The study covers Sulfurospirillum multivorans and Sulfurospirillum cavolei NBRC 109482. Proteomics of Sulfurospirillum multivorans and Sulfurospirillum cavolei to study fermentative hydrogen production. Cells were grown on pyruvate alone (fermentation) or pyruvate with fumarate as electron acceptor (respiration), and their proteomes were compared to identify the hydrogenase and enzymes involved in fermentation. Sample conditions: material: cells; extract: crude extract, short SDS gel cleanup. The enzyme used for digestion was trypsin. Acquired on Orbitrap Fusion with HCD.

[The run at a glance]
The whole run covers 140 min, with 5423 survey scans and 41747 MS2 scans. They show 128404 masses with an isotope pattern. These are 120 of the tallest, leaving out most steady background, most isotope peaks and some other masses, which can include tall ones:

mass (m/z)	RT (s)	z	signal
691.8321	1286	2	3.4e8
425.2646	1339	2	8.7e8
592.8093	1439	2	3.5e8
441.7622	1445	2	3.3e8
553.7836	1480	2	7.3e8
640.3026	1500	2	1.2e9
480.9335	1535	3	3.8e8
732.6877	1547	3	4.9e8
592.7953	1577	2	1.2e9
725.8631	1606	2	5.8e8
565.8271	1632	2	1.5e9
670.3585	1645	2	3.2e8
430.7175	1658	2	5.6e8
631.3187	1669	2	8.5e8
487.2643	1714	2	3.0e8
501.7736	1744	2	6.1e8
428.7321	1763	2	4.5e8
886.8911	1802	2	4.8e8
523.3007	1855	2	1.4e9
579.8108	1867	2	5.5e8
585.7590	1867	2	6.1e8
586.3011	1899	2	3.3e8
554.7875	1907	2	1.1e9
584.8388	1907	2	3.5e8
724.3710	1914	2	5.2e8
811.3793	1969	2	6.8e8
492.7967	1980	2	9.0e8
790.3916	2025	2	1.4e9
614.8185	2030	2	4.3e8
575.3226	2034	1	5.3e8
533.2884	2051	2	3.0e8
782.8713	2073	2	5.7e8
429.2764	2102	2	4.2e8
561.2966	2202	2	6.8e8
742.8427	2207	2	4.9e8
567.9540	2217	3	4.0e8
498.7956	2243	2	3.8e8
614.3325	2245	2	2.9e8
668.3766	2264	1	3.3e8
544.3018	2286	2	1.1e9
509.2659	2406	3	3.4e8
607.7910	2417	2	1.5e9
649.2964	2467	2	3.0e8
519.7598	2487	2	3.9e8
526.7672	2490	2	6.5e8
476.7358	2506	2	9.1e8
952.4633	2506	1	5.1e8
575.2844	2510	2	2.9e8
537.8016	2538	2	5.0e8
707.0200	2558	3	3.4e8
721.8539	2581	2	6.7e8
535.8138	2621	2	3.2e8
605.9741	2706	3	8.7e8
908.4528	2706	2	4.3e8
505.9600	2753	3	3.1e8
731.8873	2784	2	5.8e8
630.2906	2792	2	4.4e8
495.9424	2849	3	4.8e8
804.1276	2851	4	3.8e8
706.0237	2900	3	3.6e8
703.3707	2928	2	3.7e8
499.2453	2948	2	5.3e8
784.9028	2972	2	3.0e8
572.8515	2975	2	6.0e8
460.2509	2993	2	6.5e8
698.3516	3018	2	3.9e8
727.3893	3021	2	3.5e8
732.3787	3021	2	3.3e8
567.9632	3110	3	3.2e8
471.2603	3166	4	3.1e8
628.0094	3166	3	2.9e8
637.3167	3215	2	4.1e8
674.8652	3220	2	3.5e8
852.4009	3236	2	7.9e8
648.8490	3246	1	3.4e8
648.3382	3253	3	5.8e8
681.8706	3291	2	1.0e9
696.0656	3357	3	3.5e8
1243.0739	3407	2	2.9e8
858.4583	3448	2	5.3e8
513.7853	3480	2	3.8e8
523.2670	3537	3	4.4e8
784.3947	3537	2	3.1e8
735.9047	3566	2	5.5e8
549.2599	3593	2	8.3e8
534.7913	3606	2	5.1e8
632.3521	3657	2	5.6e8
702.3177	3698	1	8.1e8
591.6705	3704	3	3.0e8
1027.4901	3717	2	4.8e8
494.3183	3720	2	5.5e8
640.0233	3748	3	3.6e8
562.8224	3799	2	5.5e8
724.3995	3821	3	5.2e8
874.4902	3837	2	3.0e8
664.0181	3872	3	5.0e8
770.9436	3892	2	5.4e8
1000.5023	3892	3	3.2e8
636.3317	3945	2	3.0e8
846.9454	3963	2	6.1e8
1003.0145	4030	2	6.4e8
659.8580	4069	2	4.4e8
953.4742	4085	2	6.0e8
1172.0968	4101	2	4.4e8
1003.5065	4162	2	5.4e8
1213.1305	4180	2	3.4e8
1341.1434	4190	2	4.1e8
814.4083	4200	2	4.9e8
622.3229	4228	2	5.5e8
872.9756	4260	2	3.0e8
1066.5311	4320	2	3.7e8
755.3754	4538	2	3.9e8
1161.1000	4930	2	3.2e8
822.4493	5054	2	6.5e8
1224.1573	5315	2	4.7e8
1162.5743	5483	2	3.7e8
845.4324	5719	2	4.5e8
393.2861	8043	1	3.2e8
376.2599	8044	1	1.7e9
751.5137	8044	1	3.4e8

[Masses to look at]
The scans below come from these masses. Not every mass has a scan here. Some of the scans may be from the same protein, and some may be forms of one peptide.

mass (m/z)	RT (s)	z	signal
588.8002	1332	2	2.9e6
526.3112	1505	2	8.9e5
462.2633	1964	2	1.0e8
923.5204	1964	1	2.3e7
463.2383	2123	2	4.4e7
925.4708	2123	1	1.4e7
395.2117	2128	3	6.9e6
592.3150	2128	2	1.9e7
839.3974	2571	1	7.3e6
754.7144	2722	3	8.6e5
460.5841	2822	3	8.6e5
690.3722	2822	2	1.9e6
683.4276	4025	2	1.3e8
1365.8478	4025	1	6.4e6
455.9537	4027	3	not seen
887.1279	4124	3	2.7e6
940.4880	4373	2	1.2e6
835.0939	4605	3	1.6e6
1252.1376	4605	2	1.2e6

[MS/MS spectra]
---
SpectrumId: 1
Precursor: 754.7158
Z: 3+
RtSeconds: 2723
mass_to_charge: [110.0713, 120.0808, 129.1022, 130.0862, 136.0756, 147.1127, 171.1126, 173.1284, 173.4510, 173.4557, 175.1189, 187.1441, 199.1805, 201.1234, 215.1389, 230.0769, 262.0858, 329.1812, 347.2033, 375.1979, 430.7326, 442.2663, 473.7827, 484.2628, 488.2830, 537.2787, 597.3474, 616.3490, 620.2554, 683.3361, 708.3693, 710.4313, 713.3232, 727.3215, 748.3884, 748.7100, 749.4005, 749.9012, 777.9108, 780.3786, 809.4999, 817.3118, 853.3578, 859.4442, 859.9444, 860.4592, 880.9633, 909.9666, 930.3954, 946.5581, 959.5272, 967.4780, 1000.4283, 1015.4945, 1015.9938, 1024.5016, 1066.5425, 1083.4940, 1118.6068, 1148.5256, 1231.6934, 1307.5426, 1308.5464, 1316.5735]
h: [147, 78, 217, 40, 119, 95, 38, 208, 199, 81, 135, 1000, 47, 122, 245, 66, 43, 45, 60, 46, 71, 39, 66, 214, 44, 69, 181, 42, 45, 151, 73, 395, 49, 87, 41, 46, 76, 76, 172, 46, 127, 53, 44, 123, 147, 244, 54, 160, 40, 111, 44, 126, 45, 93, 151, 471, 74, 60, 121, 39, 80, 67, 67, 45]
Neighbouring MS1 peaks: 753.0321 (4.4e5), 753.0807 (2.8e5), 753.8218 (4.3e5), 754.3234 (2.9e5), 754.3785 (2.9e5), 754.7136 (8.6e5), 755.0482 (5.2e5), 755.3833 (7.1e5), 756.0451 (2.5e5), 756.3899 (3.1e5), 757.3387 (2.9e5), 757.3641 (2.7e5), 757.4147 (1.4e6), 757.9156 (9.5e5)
Annotated peaks: 175.12 (y1) | 347.20 (y3) | 484.26 (y4) | 597.35 (y5) | 710.43 (y6) | 809.50 (y7) | 946.56 (y8) | 473.78 (y8(2+)) | 1118.61 (y10) | 1231.69 (y11) | 616.35 (y11(2+)) | 749.40 (y13(2+)) | 777.91 (y14(2+)) | 859.44 (y15(2+)) | 909.97 (y16(2+)) | 967.48 (y17(2+)) | 1024.50 (y18(2+)) | 683.34 (y18(3+)) | 215.14 (b2) | 329.18 (b3) | 1316.57 (b12) | 727.32 (b13(2+)) | 1015.49 (y18-H2O(2+)) | 1015.99 (y18-NH3(2+)) | 187.14 (a2) | 748.71 (precursor-H2O(3+)) | 171.11 (IG internal) | 230.08 (ND internal) | 110.07 (immonium H) | 136.08 (immonium Y) | 749.90 (y13(2+) iso1) | 859.94 (y15(2+) iso1)
Candidate sequences: {"TINDTYGHEIGDHVLIHTAR": 0.99}
Protein: diguanylate cyclase (SMUL_2179, A0AA86API7)

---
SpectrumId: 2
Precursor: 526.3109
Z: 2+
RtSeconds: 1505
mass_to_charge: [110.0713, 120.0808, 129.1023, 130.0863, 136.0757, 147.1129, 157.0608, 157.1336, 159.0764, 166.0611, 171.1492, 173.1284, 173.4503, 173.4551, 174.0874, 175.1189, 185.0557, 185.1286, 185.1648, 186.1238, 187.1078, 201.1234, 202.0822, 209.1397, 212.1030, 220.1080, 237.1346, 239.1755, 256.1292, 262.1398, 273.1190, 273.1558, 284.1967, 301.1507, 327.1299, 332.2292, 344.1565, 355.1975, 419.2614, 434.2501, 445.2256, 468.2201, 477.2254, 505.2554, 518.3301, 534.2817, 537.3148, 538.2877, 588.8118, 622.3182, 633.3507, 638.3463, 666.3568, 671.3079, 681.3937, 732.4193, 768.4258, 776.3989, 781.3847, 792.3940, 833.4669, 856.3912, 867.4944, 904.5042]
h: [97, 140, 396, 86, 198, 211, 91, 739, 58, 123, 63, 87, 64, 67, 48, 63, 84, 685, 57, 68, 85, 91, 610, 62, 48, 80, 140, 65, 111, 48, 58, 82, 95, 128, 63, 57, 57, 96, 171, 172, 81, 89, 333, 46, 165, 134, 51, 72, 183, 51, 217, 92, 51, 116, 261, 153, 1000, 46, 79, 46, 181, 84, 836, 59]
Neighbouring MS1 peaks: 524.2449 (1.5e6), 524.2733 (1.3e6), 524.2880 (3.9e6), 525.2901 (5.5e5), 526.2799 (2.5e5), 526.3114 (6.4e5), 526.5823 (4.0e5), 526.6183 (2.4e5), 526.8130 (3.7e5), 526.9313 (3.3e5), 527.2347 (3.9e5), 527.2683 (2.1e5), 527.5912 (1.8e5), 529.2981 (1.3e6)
Annotated peaks: 147.11 (y1) | 332.23 (y3) | 419.26 (y4) | 518.33 (y5) | 681.39 (y6) | 768.43 (y7) | 867.49 (y8) | 434.25 (y8(2+)) | 185.13 (b2) | 284.20 (b3) | 129.10 (y1-H2O) | 130.09 (y1-NH3) | 157.13 (a2) | 186.12 (GK internal) | 187.11 (VS internal) | 273.16 (SGK internal) | 136.08 (immonium Y)
Candidate sequences: {"ALVSYVSGKK": 0.99}
Protein: 50S ribosomal protein L3 (SMUL_2703, A0AA86ANU7)

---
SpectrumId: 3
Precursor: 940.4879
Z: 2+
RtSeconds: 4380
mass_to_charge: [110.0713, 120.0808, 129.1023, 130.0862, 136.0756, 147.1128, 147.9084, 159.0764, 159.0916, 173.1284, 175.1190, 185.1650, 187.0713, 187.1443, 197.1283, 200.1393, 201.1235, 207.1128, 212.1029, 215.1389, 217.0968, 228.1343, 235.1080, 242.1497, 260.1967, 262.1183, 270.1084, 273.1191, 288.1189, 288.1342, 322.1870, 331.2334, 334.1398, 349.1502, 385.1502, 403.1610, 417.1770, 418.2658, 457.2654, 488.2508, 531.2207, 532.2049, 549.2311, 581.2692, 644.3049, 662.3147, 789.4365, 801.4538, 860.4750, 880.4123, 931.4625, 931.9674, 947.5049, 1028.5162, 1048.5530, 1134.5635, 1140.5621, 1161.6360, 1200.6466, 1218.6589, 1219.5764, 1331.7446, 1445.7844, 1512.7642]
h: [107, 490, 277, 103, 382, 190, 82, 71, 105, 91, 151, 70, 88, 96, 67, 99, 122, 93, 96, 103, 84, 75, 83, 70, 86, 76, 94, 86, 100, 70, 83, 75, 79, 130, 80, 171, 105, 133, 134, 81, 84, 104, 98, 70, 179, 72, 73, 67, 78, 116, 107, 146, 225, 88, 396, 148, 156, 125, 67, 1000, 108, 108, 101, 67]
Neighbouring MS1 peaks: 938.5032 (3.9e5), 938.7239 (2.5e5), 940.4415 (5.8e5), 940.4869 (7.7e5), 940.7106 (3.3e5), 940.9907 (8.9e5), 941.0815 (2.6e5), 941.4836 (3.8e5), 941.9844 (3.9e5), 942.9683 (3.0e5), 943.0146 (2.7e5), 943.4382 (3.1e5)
Annotated peaks: 147.11 (y1) | 260.20 (y2) | 331.23 (y3) | 418.27 (y4) | 789.44 (y7) | 860.48 (y8) | 947.50 (y9) | 1048.55 (y10) | 1161.64 (y11) | 1218.66 (y12) | 1331.74 (y13) | 1445.78 (y14) | 288.12 (b3) | 549.23 (b5) | 662.31 (b6) | 129.10 (y1-H2O) | 130.09 (y1-NH3) | 1200.65 (y12-H2O) | 270.11 (b3-H2O) | 417.18 (b4-H2O) | 531.22 (b5-H2O) | 532.20 (b5-NH3) | 644.30 (b6-H2O) | 931.97 (precursor-NH3(2+)) | 159.08 (AS internal) | 173.13 (LS-CO internal) | 187.14 (LT-CO internal) | 197.13 (LT-H2O internal) | 200.14 (NI-CO internal) | 201.12 (LS internal) | 207.11 (SF-CO internal) | 215.14 (LT internal) | 217.10 (SF-H2O internal) | 228.13 (NI internal) | 235.11 (SF internal) | 262.12 (FN internal) | 349.15 (SFN internal) | 120.08 (immonium F)
Candidate sequences: {"EASFNIGLTSAEELSALK": 0.99}
Protein: diguanylate cyclase (SMUL_2179, A0AA86API7)

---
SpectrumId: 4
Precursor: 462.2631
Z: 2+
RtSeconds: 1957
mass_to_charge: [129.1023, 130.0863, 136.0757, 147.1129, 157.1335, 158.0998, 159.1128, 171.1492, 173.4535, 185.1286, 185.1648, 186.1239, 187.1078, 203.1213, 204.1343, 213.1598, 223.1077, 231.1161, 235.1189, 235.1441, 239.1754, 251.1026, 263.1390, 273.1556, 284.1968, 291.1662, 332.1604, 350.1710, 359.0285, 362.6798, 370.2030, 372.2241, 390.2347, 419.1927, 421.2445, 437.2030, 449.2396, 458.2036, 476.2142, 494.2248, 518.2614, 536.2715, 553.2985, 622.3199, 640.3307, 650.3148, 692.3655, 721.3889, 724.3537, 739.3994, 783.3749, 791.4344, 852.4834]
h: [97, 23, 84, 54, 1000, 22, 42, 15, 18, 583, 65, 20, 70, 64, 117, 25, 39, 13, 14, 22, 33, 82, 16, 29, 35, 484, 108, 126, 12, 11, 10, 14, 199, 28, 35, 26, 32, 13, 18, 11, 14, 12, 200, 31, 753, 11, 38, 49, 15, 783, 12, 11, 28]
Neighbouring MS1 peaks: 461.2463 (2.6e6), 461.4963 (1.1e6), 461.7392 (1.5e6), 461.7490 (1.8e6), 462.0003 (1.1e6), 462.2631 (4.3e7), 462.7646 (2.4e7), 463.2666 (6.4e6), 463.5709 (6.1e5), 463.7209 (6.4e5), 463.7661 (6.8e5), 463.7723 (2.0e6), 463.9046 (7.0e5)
Against scan 2, this peptide measures about 128.10 Da lighter. Recurring here: scan 2's b2, b3 and y1. Moved by the same mass: that scan's y3 to 204.13 (y2 here), y4 to 291.17 (y3 here), y5 to 390.23 (y4 here), y6 to 553.30 (y5 here), y7 to 640.33 (y6 here).
Annotated peaks: 147.11 (y1) | 204.13 (y2) | 291.17 (y3) | 390.23 (y4) | 553.30 (y5) | 640.33 (y6) | 739.40 (y7) | 370.20 (y7(2+)) | 852.48 (y8) | 185.13 (b2) | 284.20 (b3) | 129.10 (y1-H2O) | 130.09 (y1-NH3) | 186.12 (y2-H2O) | 187.11 (y2-NH3) | 273.16 (y3-H2O) | 372.22 (y4-H2O) | 536.27 (y5-NH3) | 622.32 (y6-H2O) | 721.39 (y7-H2O) | 157.13 (a2) | 185.16 (LV-CO internal) | 213.16 (LV internal) | 223.11 (SY-CO internal) | 235.14 (YV-CO internal) | 251.10 (SY internal) | 263.14 (YV internal) | 332.16 (VSY-H2O internal) | 350.17 (VSY internal) | 437.20 (SYVS internal) | 449.24 (VSYV internal) | 136.08 (immonium Y)
Candidate sequences: {"ALVSYVSGK": 0.99}
Protein: 50S ribosomal protein L3 (SMUL_2703, A0AA86ANU7)

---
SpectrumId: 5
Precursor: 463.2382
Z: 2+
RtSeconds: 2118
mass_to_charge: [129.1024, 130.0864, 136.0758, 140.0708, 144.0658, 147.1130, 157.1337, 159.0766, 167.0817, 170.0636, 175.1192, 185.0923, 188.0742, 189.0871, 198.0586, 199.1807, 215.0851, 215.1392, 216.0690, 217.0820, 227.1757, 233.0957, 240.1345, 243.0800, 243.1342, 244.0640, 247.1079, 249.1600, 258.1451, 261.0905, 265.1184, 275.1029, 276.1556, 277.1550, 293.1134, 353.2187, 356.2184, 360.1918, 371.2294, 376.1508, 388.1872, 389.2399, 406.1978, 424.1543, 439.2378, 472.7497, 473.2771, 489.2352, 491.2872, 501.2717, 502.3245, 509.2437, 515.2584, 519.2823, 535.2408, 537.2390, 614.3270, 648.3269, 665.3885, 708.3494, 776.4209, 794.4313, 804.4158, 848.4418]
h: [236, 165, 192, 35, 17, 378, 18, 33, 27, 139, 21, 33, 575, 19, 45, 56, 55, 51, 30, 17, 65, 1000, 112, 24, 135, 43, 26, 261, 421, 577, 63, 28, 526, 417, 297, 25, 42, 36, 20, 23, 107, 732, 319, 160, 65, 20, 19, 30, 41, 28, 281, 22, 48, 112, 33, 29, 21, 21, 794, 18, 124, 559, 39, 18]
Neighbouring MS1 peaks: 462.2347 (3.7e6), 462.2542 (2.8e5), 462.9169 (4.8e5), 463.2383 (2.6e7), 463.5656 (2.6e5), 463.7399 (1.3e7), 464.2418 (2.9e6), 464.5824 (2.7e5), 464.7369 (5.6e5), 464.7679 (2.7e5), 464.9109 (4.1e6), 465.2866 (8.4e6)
Annotated peaks: 147.11 (y1) | 276.16 (y2) | 389.24 (y3) | 502.32 (y4) | 665.39 (y5) | 794.43 (y6) | 261.09 (b2) | 424.15 (b3) | 537.24 (b4) | 129.10 (y1-H2O) | 130.09 (y1-NH3) | 258.15 (y2-H2O) | 371.23 (y3-H2O) | 776.42 (y6-H2O) | 243.08 (b2-H2O) | 233.10 (a2) | 509.24 (a4) | 199.18 (II-CO internal) | 215.14 (IE-CO internal) | 227.18 (II internal) | 243.13 (IE internal) | 249.16 (YI-CO internal) | 265.12 (EY-CO internal) | 275.10 (EY-H2O internal) | 277.16 (YI internal) | 293.11 (EY internal) | 356.22 (IIE internal) | 388.19 (EYI-H2O internal) | 406.20 (EYI internal) | 519.28 (EYII internal) | 136.08 (immonium Y)
Candidate sequences: {"MEYIIEK": 0.99}
Protein: 50S ribosomal protein L3 (SMUL_2703, A0AA86ANU7)

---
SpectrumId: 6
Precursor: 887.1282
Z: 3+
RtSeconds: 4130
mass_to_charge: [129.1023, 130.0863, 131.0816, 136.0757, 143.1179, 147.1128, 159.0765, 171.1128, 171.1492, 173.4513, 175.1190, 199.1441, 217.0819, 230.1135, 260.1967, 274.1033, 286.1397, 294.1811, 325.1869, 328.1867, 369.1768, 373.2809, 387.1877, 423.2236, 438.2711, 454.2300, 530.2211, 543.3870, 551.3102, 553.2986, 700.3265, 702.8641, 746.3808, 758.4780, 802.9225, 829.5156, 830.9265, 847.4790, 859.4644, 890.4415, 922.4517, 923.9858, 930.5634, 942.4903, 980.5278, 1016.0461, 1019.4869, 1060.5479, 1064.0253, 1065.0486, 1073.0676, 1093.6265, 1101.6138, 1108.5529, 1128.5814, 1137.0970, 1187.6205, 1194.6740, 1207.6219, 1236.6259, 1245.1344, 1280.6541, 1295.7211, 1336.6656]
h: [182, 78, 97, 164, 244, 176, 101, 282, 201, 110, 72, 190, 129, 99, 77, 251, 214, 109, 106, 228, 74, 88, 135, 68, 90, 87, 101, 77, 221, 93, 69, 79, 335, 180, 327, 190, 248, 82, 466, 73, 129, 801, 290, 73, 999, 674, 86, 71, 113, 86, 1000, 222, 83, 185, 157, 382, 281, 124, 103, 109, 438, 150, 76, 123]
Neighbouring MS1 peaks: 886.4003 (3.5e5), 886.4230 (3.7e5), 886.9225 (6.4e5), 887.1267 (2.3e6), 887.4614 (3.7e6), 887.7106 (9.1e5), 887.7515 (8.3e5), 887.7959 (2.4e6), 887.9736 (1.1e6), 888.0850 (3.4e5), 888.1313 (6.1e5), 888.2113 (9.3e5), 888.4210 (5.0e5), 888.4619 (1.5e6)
Annotated peaks: 175.12 (y1) | 1101.61 (y9) | 551.31 (y9(2+)) | 702.86 (y12(2+)) | 746.38 (y13(2+)) | 802.92 (y14(2+)) | 859.46 (y15(2+)) | 923.99 (y16(2+)) | 980.53 (y17(2+)) | 1016.05 (y18(2+)) | 1073.07 (y19(2+)) | 1137.10 (y20(2+)) | 1187.62 (y21(2+)) | 1245.13 (y22(2+)) | 1280.65 (y23(2+)) | 171.11 (b2) | 286.14 (b3) | 387.19 (b4) | 700.33 (b7) | 1128.58 (y20-NH3(2+)) | 1236.63 (y22-NH3(2+)) | 369.18 (b4-H2O) | 143.12 (a2) | 217.08 (DT internal) | 230.11 (TQ internal)
Candidate sequences: {"VADTQNALELLSSTDQLTNLSNRR": 0.99}
Protein: diguanylate cyclase (SMUL_2179, A0AA86API7)
Apparently also in the isolation window: VVEMQSEGGAAGTVHGSLQAGALTTTYTASQGLLLK, charge 4, m/z 887.46; its peaks: 147.11 (y1) | 199.14 (b2) | 260.20 (y2) | 328.19 (b3) | 373.28 (y3) | 543.39 (y5) | 758.48 (y7) | 829.52 (y8) | 930.56 (y9) | 1093.63 (y10) | 1194.67 (y11) | 1295.72 (y12)

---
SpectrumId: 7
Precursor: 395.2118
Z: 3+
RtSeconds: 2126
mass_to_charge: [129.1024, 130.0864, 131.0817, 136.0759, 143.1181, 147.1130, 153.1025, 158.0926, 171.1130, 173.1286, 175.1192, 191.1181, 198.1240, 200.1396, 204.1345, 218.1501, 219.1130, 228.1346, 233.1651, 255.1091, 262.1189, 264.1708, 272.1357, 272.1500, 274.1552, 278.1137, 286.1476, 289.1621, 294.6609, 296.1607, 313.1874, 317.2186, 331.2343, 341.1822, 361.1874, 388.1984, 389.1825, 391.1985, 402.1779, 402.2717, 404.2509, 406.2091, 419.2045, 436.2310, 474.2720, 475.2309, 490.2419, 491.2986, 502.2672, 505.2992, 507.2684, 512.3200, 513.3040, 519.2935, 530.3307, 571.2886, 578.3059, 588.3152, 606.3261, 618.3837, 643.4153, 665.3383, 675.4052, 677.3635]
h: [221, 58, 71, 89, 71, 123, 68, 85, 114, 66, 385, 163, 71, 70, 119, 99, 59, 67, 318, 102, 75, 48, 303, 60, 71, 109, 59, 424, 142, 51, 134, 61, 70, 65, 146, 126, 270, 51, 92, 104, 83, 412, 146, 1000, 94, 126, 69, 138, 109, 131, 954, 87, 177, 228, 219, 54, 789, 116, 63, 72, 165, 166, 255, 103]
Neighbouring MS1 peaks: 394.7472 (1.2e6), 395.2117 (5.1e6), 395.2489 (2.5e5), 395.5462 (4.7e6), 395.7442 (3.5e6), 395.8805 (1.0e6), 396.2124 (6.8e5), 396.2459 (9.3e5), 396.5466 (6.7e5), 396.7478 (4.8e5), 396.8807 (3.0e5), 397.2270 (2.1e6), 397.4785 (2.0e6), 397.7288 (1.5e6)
Annotated peaks: 175.12 (y1) | 289.16 (y2) | 436.23 (y3) | 507.27 (y4) | 578.31 (y5) | 665.34 (y6) | 406.21 (b3) | 519.29 (b4) | 606.33 (b5) | 677.36 (b6) | 158.09 (y1-NH3) | 272.14 (y2-NH3) | 419.20 (y3-NH3) | 490.24 (y4-NH3) | 274.16 (b2-H2O) | 388.20 (b3-H2O) | 389.18 (b3-NH3) | 502.27 (b4-NH3) | 588.32 (b5-H2O) | 294.66 (b5-H2O(2+)) | 264.17 (a2) | 491.30 (a4) | 191.12 (AF-CO internal) | 200.14 (NL-CO internal) | 219.11 (AF internal) | 228.13 (NL internal) | 262.12 (FN internal) | 278.11 (YN internal) | 391.20 (YNL internal) | 136.08 (immonium Y)
Candidate sequences: {"KYNLSAAFNR": 0.99}
Protein: 50S ribosomal protein L3 (SMUL_2703, A0AA86ANU7)
Apparently also in the isolation window: LGLTSIGK, charge 2, m/z 394.75; its peaks: 147.11 (y1) | 171.11 (b2) | 204.13 (y2) | 317.22 (y3) | 404.25 (y4) | 505.30 (y5) | 618.38 (y6) | 675.41 (y7)

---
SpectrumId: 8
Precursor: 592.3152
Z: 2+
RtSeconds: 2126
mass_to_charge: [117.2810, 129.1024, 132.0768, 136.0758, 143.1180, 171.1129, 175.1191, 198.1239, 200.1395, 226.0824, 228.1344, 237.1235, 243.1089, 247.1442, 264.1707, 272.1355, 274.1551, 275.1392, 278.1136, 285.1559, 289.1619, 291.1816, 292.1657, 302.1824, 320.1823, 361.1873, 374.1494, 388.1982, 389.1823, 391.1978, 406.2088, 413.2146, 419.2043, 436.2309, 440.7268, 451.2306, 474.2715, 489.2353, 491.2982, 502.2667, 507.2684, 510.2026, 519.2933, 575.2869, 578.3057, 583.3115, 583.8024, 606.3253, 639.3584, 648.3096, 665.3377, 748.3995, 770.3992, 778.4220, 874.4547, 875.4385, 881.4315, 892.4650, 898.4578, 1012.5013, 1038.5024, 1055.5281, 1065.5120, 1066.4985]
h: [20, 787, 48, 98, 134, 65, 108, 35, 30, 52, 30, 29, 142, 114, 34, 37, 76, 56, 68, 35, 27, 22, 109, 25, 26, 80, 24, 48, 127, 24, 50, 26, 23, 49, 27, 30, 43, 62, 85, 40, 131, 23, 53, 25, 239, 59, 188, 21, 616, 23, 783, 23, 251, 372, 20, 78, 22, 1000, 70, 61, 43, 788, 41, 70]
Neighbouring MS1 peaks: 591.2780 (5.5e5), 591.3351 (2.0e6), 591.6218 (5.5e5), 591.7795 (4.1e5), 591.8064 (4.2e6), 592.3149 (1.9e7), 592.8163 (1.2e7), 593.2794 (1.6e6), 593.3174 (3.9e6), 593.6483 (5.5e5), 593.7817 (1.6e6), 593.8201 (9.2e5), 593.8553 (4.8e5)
Same neutral mass as scan 7, in a different charge state and at about the same time. The peaks in common include scan 7's b4, b5, y1, y2, y3, y4, y5 and y6.
Annotated peaks: 175.12 (y1) | 289.16 (y2) | 436.23 (y3) | 507.27 (y4) | 578.31 (y5) | 665.34 (y6) | 778.42 (y7) | 892.47 (y8) | 1055.53 (y9) | 292.17 (b2) | 406.21 (b3) | 519.29 (b4) | 606.33 (b5) | 748.40 (b7) | 272.14 (y2-NH3) | 419.20 (y3-NH3) | 648.31 (y6-NH3) | 874.45 (y8-H2O) | 875.44 (y8-NH3) | 1038.50 (y9-NH3) | 274.16 (b2-H2O) | 275.14 (b2-NH3) | 388.20 (b3-H2O) | 389.18 (b3-NH3) | 502.27 (b4-NH3) | 264.17 (a2) | 491.30 (a4) | 583.31 (precursor-H2O(2+)) | 583.80 (precursor-NH3(2+)) | 200.14 (NL-CO internal) | 228.13 (NL internal) | 278.11 (YN internal) | 391.20 (YNL internal) | 136.08 (immonium Y)
Candidate sequences: {"KYNLSAAFNR": 0.99}
Protein: 50S ribosomal protein L3 (SMUL_2703, A0AA86ANU7)

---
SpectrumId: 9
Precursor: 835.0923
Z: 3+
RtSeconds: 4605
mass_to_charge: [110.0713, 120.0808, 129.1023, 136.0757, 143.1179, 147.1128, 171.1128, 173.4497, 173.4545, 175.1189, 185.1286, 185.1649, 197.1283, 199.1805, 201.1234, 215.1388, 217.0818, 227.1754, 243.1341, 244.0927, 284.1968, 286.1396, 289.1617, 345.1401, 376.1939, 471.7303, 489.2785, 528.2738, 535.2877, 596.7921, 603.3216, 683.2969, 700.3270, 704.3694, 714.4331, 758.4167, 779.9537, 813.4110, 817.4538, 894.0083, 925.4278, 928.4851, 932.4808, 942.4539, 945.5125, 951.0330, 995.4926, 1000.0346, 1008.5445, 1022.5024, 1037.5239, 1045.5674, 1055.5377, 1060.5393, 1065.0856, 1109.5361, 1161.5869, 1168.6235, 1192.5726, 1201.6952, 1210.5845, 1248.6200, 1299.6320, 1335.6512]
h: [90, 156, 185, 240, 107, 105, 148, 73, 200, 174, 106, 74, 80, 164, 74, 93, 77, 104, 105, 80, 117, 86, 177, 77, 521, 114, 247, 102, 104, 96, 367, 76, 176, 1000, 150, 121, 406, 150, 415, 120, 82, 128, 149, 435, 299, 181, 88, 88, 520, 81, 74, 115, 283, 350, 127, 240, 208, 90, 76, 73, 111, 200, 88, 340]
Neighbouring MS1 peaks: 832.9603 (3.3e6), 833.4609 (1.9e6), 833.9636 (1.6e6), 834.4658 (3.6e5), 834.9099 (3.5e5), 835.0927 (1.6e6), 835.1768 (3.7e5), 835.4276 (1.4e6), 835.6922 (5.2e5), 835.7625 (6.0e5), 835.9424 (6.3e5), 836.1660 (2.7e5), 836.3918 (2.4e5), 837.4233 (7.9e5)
Relative to scan 6, the neutral mass is about 156.11 Da lighter. Shared peaks include scan 6's b2, b3, b7 and y1. Shifted by that mass: that scan's y9 to 945.51 (y8 here).
Annotated peaks: 175.12 (y1) | 289.16 (y2) | 376.19 (y3) | 489.28 (y4) | 603.32 (y5) | 704.37 (y6) | 817.45 (y7) | 945.51 (y8) | 1060.54 (y9) | 1161.59 (y10) | 1248.62 (y11) | 1335.65 (y12) | 171.11 (b2) | 286.14 (b3) | 700.33 (b7) | 813.41 (b8) | 942.45 (b9) | 1055.54 (b10) | 1168.62 (b11) | 928.49 (y8-NH3) | 683.30 (b7-NH3) | 925.43 (b9-NH3) | 1037.52 (b10-H2O) | 143.12 (a2) | 185.13 (AL internal) | 197.13 (LT-H2O internal) | 199.18 (LL-CO internal) | 201.12 (LS internal) | 215.14 (LT internal) | 217.08 (DT internal) | 227.18 (LL internal) | 243.13 (LE internal) | 244.09 (DQ internal) | 345.14 (DTQ internal)
Candidate sequences: {"VADTQNALELLSSTDQLTNLSNR": 0.99}
Protein: diguanylate cyclase (SMUL_2179, A0AA86API7)

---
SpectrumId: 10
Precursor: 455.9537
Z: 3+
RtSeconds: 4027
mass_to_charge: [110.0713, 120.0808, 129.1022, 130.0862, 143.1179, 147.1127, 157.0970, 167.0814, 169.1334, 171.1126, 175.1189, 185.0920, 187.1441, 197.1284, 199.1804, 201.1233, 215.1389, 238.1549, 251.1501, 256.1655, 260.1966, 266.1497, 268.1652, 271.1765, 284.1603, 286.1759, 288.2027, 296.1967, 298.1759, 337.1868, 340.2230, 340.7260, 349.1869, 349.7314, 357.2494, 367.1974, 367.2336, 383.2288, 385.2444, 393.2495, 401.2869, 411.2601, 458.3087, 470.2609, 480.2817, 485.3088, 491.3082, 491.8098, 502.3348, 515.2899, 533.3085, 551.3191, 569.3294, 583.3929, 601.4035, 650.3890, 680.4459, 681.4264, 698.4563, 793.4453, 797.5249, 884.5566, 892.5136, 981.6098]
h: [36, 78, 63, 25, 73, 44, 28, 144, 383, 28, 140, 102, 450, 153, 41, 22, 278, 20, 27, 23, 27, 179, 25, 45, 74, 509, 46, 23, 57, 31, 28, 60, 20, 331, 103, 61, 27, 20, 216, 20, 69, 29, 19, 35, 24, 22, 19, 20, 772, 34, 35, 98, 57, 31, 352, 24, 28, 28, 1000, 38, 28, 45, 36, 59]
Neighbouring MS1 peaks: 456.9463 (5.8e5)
Annotated peaks: 175.12 (y1) | 288.20 (y2) | 401.29 (y3) | 502.33 (y4) | 601.40 (y5) | 698.46 (y6) | 349.73 (y6(2+)) | 797.52 (y7) | 884.56 (y8) | 981.61 (y9) | 491.31 (y9(2+)) | 215.14 (b2) | 286.18 (b3) | 385.24 (b4) | 569.33 (b6) | 271.18 (y2-NH3) | 485.31 (y4-NH3) | 583.39 (y5-H2O) | 680.45 (y6-H2O) | 681.43 (y6-NH3) | 340.73 (y6-H2O(2+)) | 197.13 (b2-H2O) | 268.17 (b3-H2O) | 367.23 (b4-H2O) | 551.32 (b6-H2O) | 650.39 (b7-H2O) | 187.14 (a2) | 357.25 (a4) | 143.12 (AV-CO internal) | 157.10 (PS-CO internal) | 167.08 (PS-H2O internal) | 171.11 (AV internal) | 185.09 (PS internal) | 201.12 (VT internal) | 266.15 (VPS-H2O internal) | 284.16 (VPS internal) | 296.20 (VPV internal) | 298.18 (PVT internal) | 383.23 (VPSV internal) | 411.26 (PVTL internal) | 480.28 (PSVPV internal) | 491.81 (y9(2+) iso1)
Candidate sequences: {"TIAVPSVPVTLLR": 0.99}
Protein: 50S ribosomal protein L3 (SMUL_2703, A0AA86ANU7)

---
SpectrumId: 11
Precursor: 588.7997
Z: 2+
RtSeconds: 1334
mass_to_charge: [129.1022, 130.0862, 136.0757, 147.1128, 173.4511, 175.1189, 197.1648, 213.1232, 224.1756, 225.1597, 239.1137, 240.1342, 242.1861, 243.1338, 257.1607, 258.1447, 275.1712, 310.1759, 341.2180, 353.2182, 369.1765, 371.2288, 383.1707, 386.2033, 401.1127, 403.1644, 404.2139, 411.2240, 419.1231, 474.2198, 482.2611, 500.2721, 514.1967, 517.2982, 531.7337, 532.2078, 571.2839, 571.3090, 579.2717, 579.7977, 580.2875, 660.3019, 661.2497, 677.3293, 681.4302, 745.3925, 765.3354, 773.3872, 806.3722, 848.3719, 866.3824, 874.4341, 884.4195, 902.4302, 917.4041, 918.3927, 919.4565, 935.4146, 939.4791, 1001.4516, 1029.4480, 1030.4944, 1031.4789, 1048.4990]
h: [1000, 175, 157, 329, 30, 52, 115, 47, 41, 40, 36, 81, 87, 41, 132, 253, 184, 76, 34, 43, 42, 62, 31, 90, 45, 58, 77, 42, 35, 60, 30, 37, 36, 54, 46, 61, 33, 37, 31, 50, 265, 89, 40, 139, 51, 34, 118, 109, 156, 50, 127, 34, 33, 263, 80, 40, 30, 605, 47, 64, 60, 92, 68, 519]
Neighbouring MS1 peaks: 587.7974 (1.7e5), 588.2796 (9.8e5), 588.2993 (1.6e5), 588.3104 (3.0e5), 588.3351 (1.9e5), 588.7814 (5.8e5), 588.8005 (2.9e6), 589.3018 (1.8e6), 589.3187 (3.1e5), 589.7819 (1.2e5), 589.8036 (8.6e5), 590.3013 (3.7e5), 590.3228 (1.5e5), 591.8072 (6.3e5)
Annotated peaks: 147.11 (y1) | 275.17 (y2) | 404.21 (y3) | 517.30 (y4) | 677.33 (y5) | 806.37 (y6) | 935.41 (y7) | 1048.50 (y8) | 242.19 (b2) | 371.23 (b3) | 500.27 (b4) | 660.30 (b5) | 773.39 (b6) | 902.43 (b7) | 1030.49 (b8) | 129.10 (y1-H2O) | 130.09 (y1-NH3) | 257.16 (y2-H2O) | 258.14 (y2-NH3) | 386.20 (y3-H2O) | 917.40 (y7-H2O) | 918.39 (y7-NH3) | 1031.48 (y8-NH3) | 224.18 (b2-H2O) | 225.16 (b2-NH3) | 353.22 (b3-H2O) | 482.26 (b4-H2O) | 884.42 (b7-H2O) | 745.39 (a6) | 874.43 (a7) | 579.80 (precursor-H2O(2+)) | 580.29 (precursor-NH3(2+)) | 243.13 (LE internal) | 401.11 (EEC[Carbamidomethyl]-H2O internal) | 403.16 (EC[Carbamidomethyl]L internal) | 419.12 (EEC[Carbamidomethyl] internal) | 532.21 (LEEC[Carbamidomethyl] internal)
Candidate sequences: {"KLEEC[Carbamidomethyl]LEQK": 0.99}
Protein: diguanylate cyclase (SMUL_2179, A0AA86API7)

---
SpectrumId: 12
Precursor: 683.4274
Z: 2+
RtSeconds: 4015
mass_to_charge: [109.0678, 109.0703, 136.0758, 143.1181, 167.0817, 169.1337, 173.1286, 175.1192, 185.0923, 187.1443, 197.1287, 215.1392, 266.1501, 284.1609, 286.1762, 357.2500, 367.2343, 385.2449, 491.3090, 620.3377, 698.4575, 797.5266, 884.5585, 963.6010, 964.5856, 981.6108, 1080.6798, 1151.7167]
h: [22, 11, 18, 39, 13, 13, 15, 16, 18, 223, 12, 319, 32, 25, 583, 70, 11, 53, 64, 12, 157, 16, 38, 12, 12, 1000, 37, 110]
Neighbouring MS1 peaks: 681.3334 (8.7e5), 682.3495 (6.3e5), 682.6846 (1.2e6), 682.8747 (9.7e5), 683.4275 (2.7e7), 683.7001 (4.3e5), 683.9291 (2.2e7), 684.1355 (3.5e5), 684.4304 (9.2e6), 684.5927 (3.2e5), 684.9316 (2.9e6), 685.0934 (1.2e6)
Same neutral mass as scan 10, at another charge and at about the same time. The peaks in common include that scan's b3, b4, y1, y6, y7, y8, y9 and y9(2+).
Annotated peaks: 175.12 (y1) | 698.46 (y6) | 797.53 (y7) | 884.56 (y8) | 981.61 (y9) | 491.31 (y9(2+)) | 1080.68 (y10) | 1151.72 (y11) | 215.14 (b2) | 286.18 (b3) | 385.24 (b4) | 963.60 (y9-H2O) | 964.59 (y9-NH3) | 197.13 (b2-H2O) | 367.23 (b4-H2O) | 187.14 (a2) | 357.25 (a4) | 167.08 (PS-H2O internal) | 185.09 (PS internal) | 266.15 (VPS-H2O internal) | 284.16 (VPS internal)
Candidate sequences: {"TIAVPSVPVTLLR": 0.99}
Protein: 50S ribosomal protein L3 (SMUL_2703, A0AA86ANU7)

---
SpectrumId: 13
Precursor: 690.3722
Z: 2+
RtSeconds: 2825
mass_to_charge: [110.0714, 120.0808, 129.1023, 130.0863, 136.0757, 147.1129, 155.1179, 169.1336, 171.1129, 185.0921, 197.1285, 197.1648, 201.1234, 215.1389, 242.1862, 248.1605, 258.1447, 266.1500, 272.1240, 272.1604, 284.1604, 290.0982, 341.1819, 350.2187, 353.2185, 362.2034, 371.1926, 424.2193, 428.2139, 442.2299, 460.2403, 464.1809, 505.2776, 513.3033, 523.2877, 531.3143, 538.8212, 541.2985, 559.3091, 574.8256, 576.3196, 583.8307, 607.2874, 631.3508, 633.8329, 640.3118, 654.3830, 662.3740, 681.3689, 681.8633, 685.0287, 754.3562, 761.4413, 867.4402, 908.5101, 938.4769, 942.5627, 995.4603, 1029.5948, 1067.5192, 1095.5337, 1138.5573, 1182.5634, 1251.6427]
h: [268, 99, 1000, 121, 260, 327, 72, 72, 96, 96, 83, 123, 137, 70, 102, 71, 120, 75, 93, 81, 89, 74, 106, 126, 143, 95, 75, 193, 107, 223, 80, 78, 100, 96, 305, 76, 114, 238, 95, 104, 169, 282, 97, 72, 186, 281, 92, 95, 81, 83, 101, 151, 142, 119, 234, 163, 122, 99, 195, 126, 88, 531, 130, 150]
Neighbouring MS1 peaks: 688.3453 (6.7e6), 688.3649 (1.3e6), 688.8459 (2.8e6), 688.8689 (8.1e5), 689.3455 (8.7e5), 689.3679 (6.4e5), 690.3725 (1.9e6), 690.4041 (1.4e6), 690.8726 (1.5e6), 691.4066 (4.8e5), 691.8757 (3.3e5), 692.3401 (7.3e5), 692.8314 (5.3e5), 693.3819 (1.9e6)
Annotated peaks: 147.11 (y1) | 362.20 (y3) | 607.29 (y5) | 754.36 (y6) | 867.44 (y7) | 938.48 (y8) | 1067.52 (y9) | 1138.56 (y10) | 1251.64 (y11) | 242.19 (b2) | 513.30 (b5) | 129.10 (y1-H2O) | 130.09 (y1-NH3) | 258.14 (y2-NH3) | 681.37 (precursor-H2O(2+)) | 681.86 (precursor-NH3(2+)) | 272.12 (AEA internal) | 120.08 (immonium F)
Candidate sequences: {"KIAEALFNMSQK": 0.99}
Protein: diguanylate cyclase (SMUL_2179, A0AA86API7)

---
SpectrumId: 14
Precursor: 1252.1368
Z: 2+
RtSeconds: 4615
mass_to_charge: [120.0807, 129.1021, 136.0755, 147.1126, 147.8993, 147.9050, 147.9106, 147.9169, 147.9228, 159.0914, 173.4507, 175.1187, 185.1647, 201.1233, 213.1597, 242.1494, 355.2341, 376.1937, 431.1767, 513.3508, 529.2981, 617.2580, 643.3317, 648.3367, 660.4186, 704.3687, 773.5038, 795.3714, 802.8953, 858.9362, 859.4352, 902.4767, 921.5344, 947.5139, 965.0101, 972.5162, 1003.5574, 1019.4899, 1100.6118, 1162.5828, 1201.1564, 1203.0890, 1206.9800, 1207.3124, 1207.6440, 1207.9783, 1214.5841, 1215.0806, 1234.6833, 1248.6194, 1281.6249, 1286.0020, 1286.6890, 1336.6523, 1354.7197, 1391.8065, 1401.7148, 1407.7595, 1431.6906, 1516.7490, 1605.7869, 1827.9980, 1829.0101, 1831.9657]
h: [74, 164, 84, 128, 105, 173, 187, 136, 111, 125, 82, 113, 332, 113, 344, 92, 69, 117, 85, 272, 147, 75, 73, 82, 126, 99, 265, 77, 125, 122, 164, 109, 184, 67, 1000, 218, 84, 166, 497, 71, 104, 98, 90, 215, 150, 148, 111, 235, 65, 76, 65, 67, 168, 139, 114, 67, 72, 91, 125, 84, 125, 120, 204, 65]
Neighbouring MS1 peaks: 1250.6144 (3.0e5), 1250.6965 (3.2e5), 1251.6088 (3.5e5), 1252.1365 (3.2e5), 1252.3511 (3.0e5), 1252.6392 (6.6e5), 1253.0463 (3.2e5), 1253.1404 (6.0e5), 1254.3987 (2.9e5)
Same neutral mass as scan 9, in a different charge state and at about the same time. The peaks in common include that scan's y1, y3, y6 and y11.
Annotated peaks: 175.12 (y1) | 376.19 (y3) | 704.37 (y6) | 1248.62 (y11) | 902.48 (y16(2+))
Candidate sequences: {"VADTQNALELLSSTDQLTNLSNR": 0.60}
Protein: diguanylate cyclase (SMUL_2179, A0AA86API7), if the peptide is right

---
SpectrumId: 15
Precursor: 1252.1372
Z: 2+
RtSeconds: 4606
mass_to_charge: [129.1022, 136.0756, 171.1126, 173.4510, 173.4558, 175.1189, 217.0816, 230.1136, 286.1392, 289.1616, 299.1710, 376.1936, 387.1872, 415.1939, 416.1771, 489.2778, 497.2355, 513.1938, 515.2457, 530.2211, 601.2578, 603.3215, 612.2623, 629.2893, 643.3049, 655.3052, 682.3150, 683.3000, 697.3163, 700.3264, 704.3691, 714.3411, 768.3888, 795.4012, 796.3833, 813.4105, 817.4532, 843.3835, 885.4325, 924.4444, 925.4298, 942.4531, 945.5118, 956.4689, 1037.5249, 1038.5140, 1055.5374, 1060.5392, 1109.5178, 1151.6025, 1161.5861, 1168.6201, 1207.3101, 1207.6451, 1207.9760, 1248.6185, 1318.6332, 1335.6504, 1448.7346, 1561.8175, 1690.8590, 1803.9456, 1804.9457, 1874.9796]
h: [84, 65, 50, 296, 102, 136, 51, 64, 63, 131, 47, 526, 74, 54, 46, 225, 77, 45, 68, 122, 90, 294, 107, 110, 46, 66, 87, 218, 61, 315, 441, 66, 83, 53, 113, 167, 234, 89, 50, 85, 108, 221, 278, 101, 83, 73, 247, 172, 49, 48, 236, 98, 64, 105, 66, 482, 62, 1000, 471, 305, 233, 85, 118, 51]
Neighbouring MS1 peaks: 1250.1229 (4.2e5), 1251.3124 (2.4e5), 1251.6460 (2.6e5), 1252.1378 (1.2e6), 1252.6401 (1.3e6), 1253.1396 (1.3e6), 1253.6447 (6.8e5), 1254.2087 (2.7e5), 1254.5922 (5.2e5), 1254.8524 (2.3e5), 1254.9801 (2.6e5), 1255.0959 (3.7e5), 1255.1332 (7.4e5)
The same neutral mass as scan 9, in a different charge state and at about the same time. Recurring here: that scan's y5, y6, y7, y8, y9, y10, y11 and y12.
Annotated peaks: 175.12 (y1) | 289.16 (y2) | 376.19 (y3) | 489.28 (y4) | 603.32 (y5) | 704.37 (y6) | 817.45 (y7) | 945.51 (y8) | 1060.54 (y9) | 1161.59 (y10) | 1248.62 (y11) | 1335.65 (y12) | 1448.73 (y13) | 1561.82 (y14) | 1690.86 (y15) | 1803.95 (y16) | 1874.98 (y17) | 171.11 (b2) | 286.14 (b3) | 387.19 (b4) | 515.25 (b5) | 629.29 (b6) | 700.33 (b7) | 813.41 (b8) | 942.45 (b9) | 1055.54 (b10) | 1168.62 (b11) | 1318.63 (y12-NH3) | 497.24 (b5-H2O) | 612.26 (b6-NH3) | 682.32 (b7-H2O) | 683.30 (b7-NH3) | 795.40 (b8-H2O) | 796.38 (b8-NH3) | 924.44 (b9-H2O) | 925.43 (b9-NH3) | 1037.52 (b10-H2O) | 1038.51 (b10-NH3) | 1151.60 (b11-NH3) | 217.08 (DT internal) | 230.11 (TQ internal) | 299.17 (NAL internal) | 415.19 (TQNA internal) | 416.18 (ADTQ internal) | 1804.95 (y16 iso1)
Candidate sequences: {"VADTQNALELLSSTDQLTNLSNR": 0.99}
Protein: diguanylate cyclase (SMUL_2179, A0AA86API7)

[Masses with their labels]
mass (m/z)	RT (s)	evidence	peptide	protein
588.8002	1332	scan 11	KLEEC[Carbamidomethyl]LEQK	diguanylate cyclase (A0AA86API7)
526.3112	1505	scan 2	ALVSYVSGKK	50S ribosomal protein L3 (A0AA86ANU7)
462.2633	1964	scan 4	ALVSYVSGK	50S ribosomal protein L3 (A0AA86ANU7)
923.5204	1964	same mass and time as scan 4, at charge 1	ALVSYVSGK	50S ribosomal protein L3 (A0AA86ANU7)
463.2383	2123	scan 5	MEYIIEK	50S ribosomal protein L3 (A0AA86ANU7)
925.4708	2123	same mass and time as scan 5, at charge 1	MEYIIEK	50S ribosomal protein L3 (A0AA86ANU7)
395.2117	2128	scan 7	KYNLSAAFNR	50S ribosomal protein L3 (A0AA86ANU7)
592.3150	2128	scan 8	KYNLSAAFNR	50S ribosomal protein L3 (A0AA86ANU7)
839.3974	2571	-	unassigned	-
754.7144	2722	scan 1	TINDTYGHEIGDHVLIHTAR	diguanylate cyclase (A0AA86API7)
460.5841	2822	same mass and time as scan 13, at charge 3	KIAEALFNMSQK	diguanylate cyclase (A0AA86API7)
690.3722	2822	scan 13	KIAEALFNMSQK	diguanylate cyclase (A0AA86API7)
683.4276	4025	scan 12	TIAVPSVPVTLLR	50S ribosomal protein L3 (A0AA86ANU7)
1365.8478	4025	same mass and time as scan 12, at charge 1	TIAVPSVPVTLLR	50S ribosomal protein L3 (A0AA86ANU7)
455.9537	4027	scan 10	TIAVPSVPVTLLR	50S ribosomal protein L3 (A0AA86ANU7)
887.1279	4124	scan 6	VADTQNALELLSSTDQLTNLSNRR	diguanylate cyclase (A0AA86API7)
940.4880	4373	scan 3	EASFNIGLTSAEELSALK	diguanylate cyclase (A0AA86API7)
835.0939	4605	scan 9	VADTQNALELLSSTDQLTNLSNR	diguanylate cyclase (A0AA86API7)
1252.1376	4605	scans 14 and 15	VADTQNALELLSSTDQLTNLSNR	diguanylate cyclase (A0AA86API7)

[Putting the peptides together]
- Scans 1, 3, 6, 9, 11, 13 and 15: 6 peptides of diguanylate cyclase (SMUL_2179, A0AA86API7). These scans cover residues 222-239, 309-353 and 375-394 of its 490 residues. Scan 14 may belong here too.
- Scans 2, 4, 5, 7, 8, 10 and 12: 5 peptides of 50S ribosomal protein L3 (SMUL_2703, A0AA86ANU7). These scans cover residues 1-7, 13-25, 40-49 and 60-69 of its 192 residues.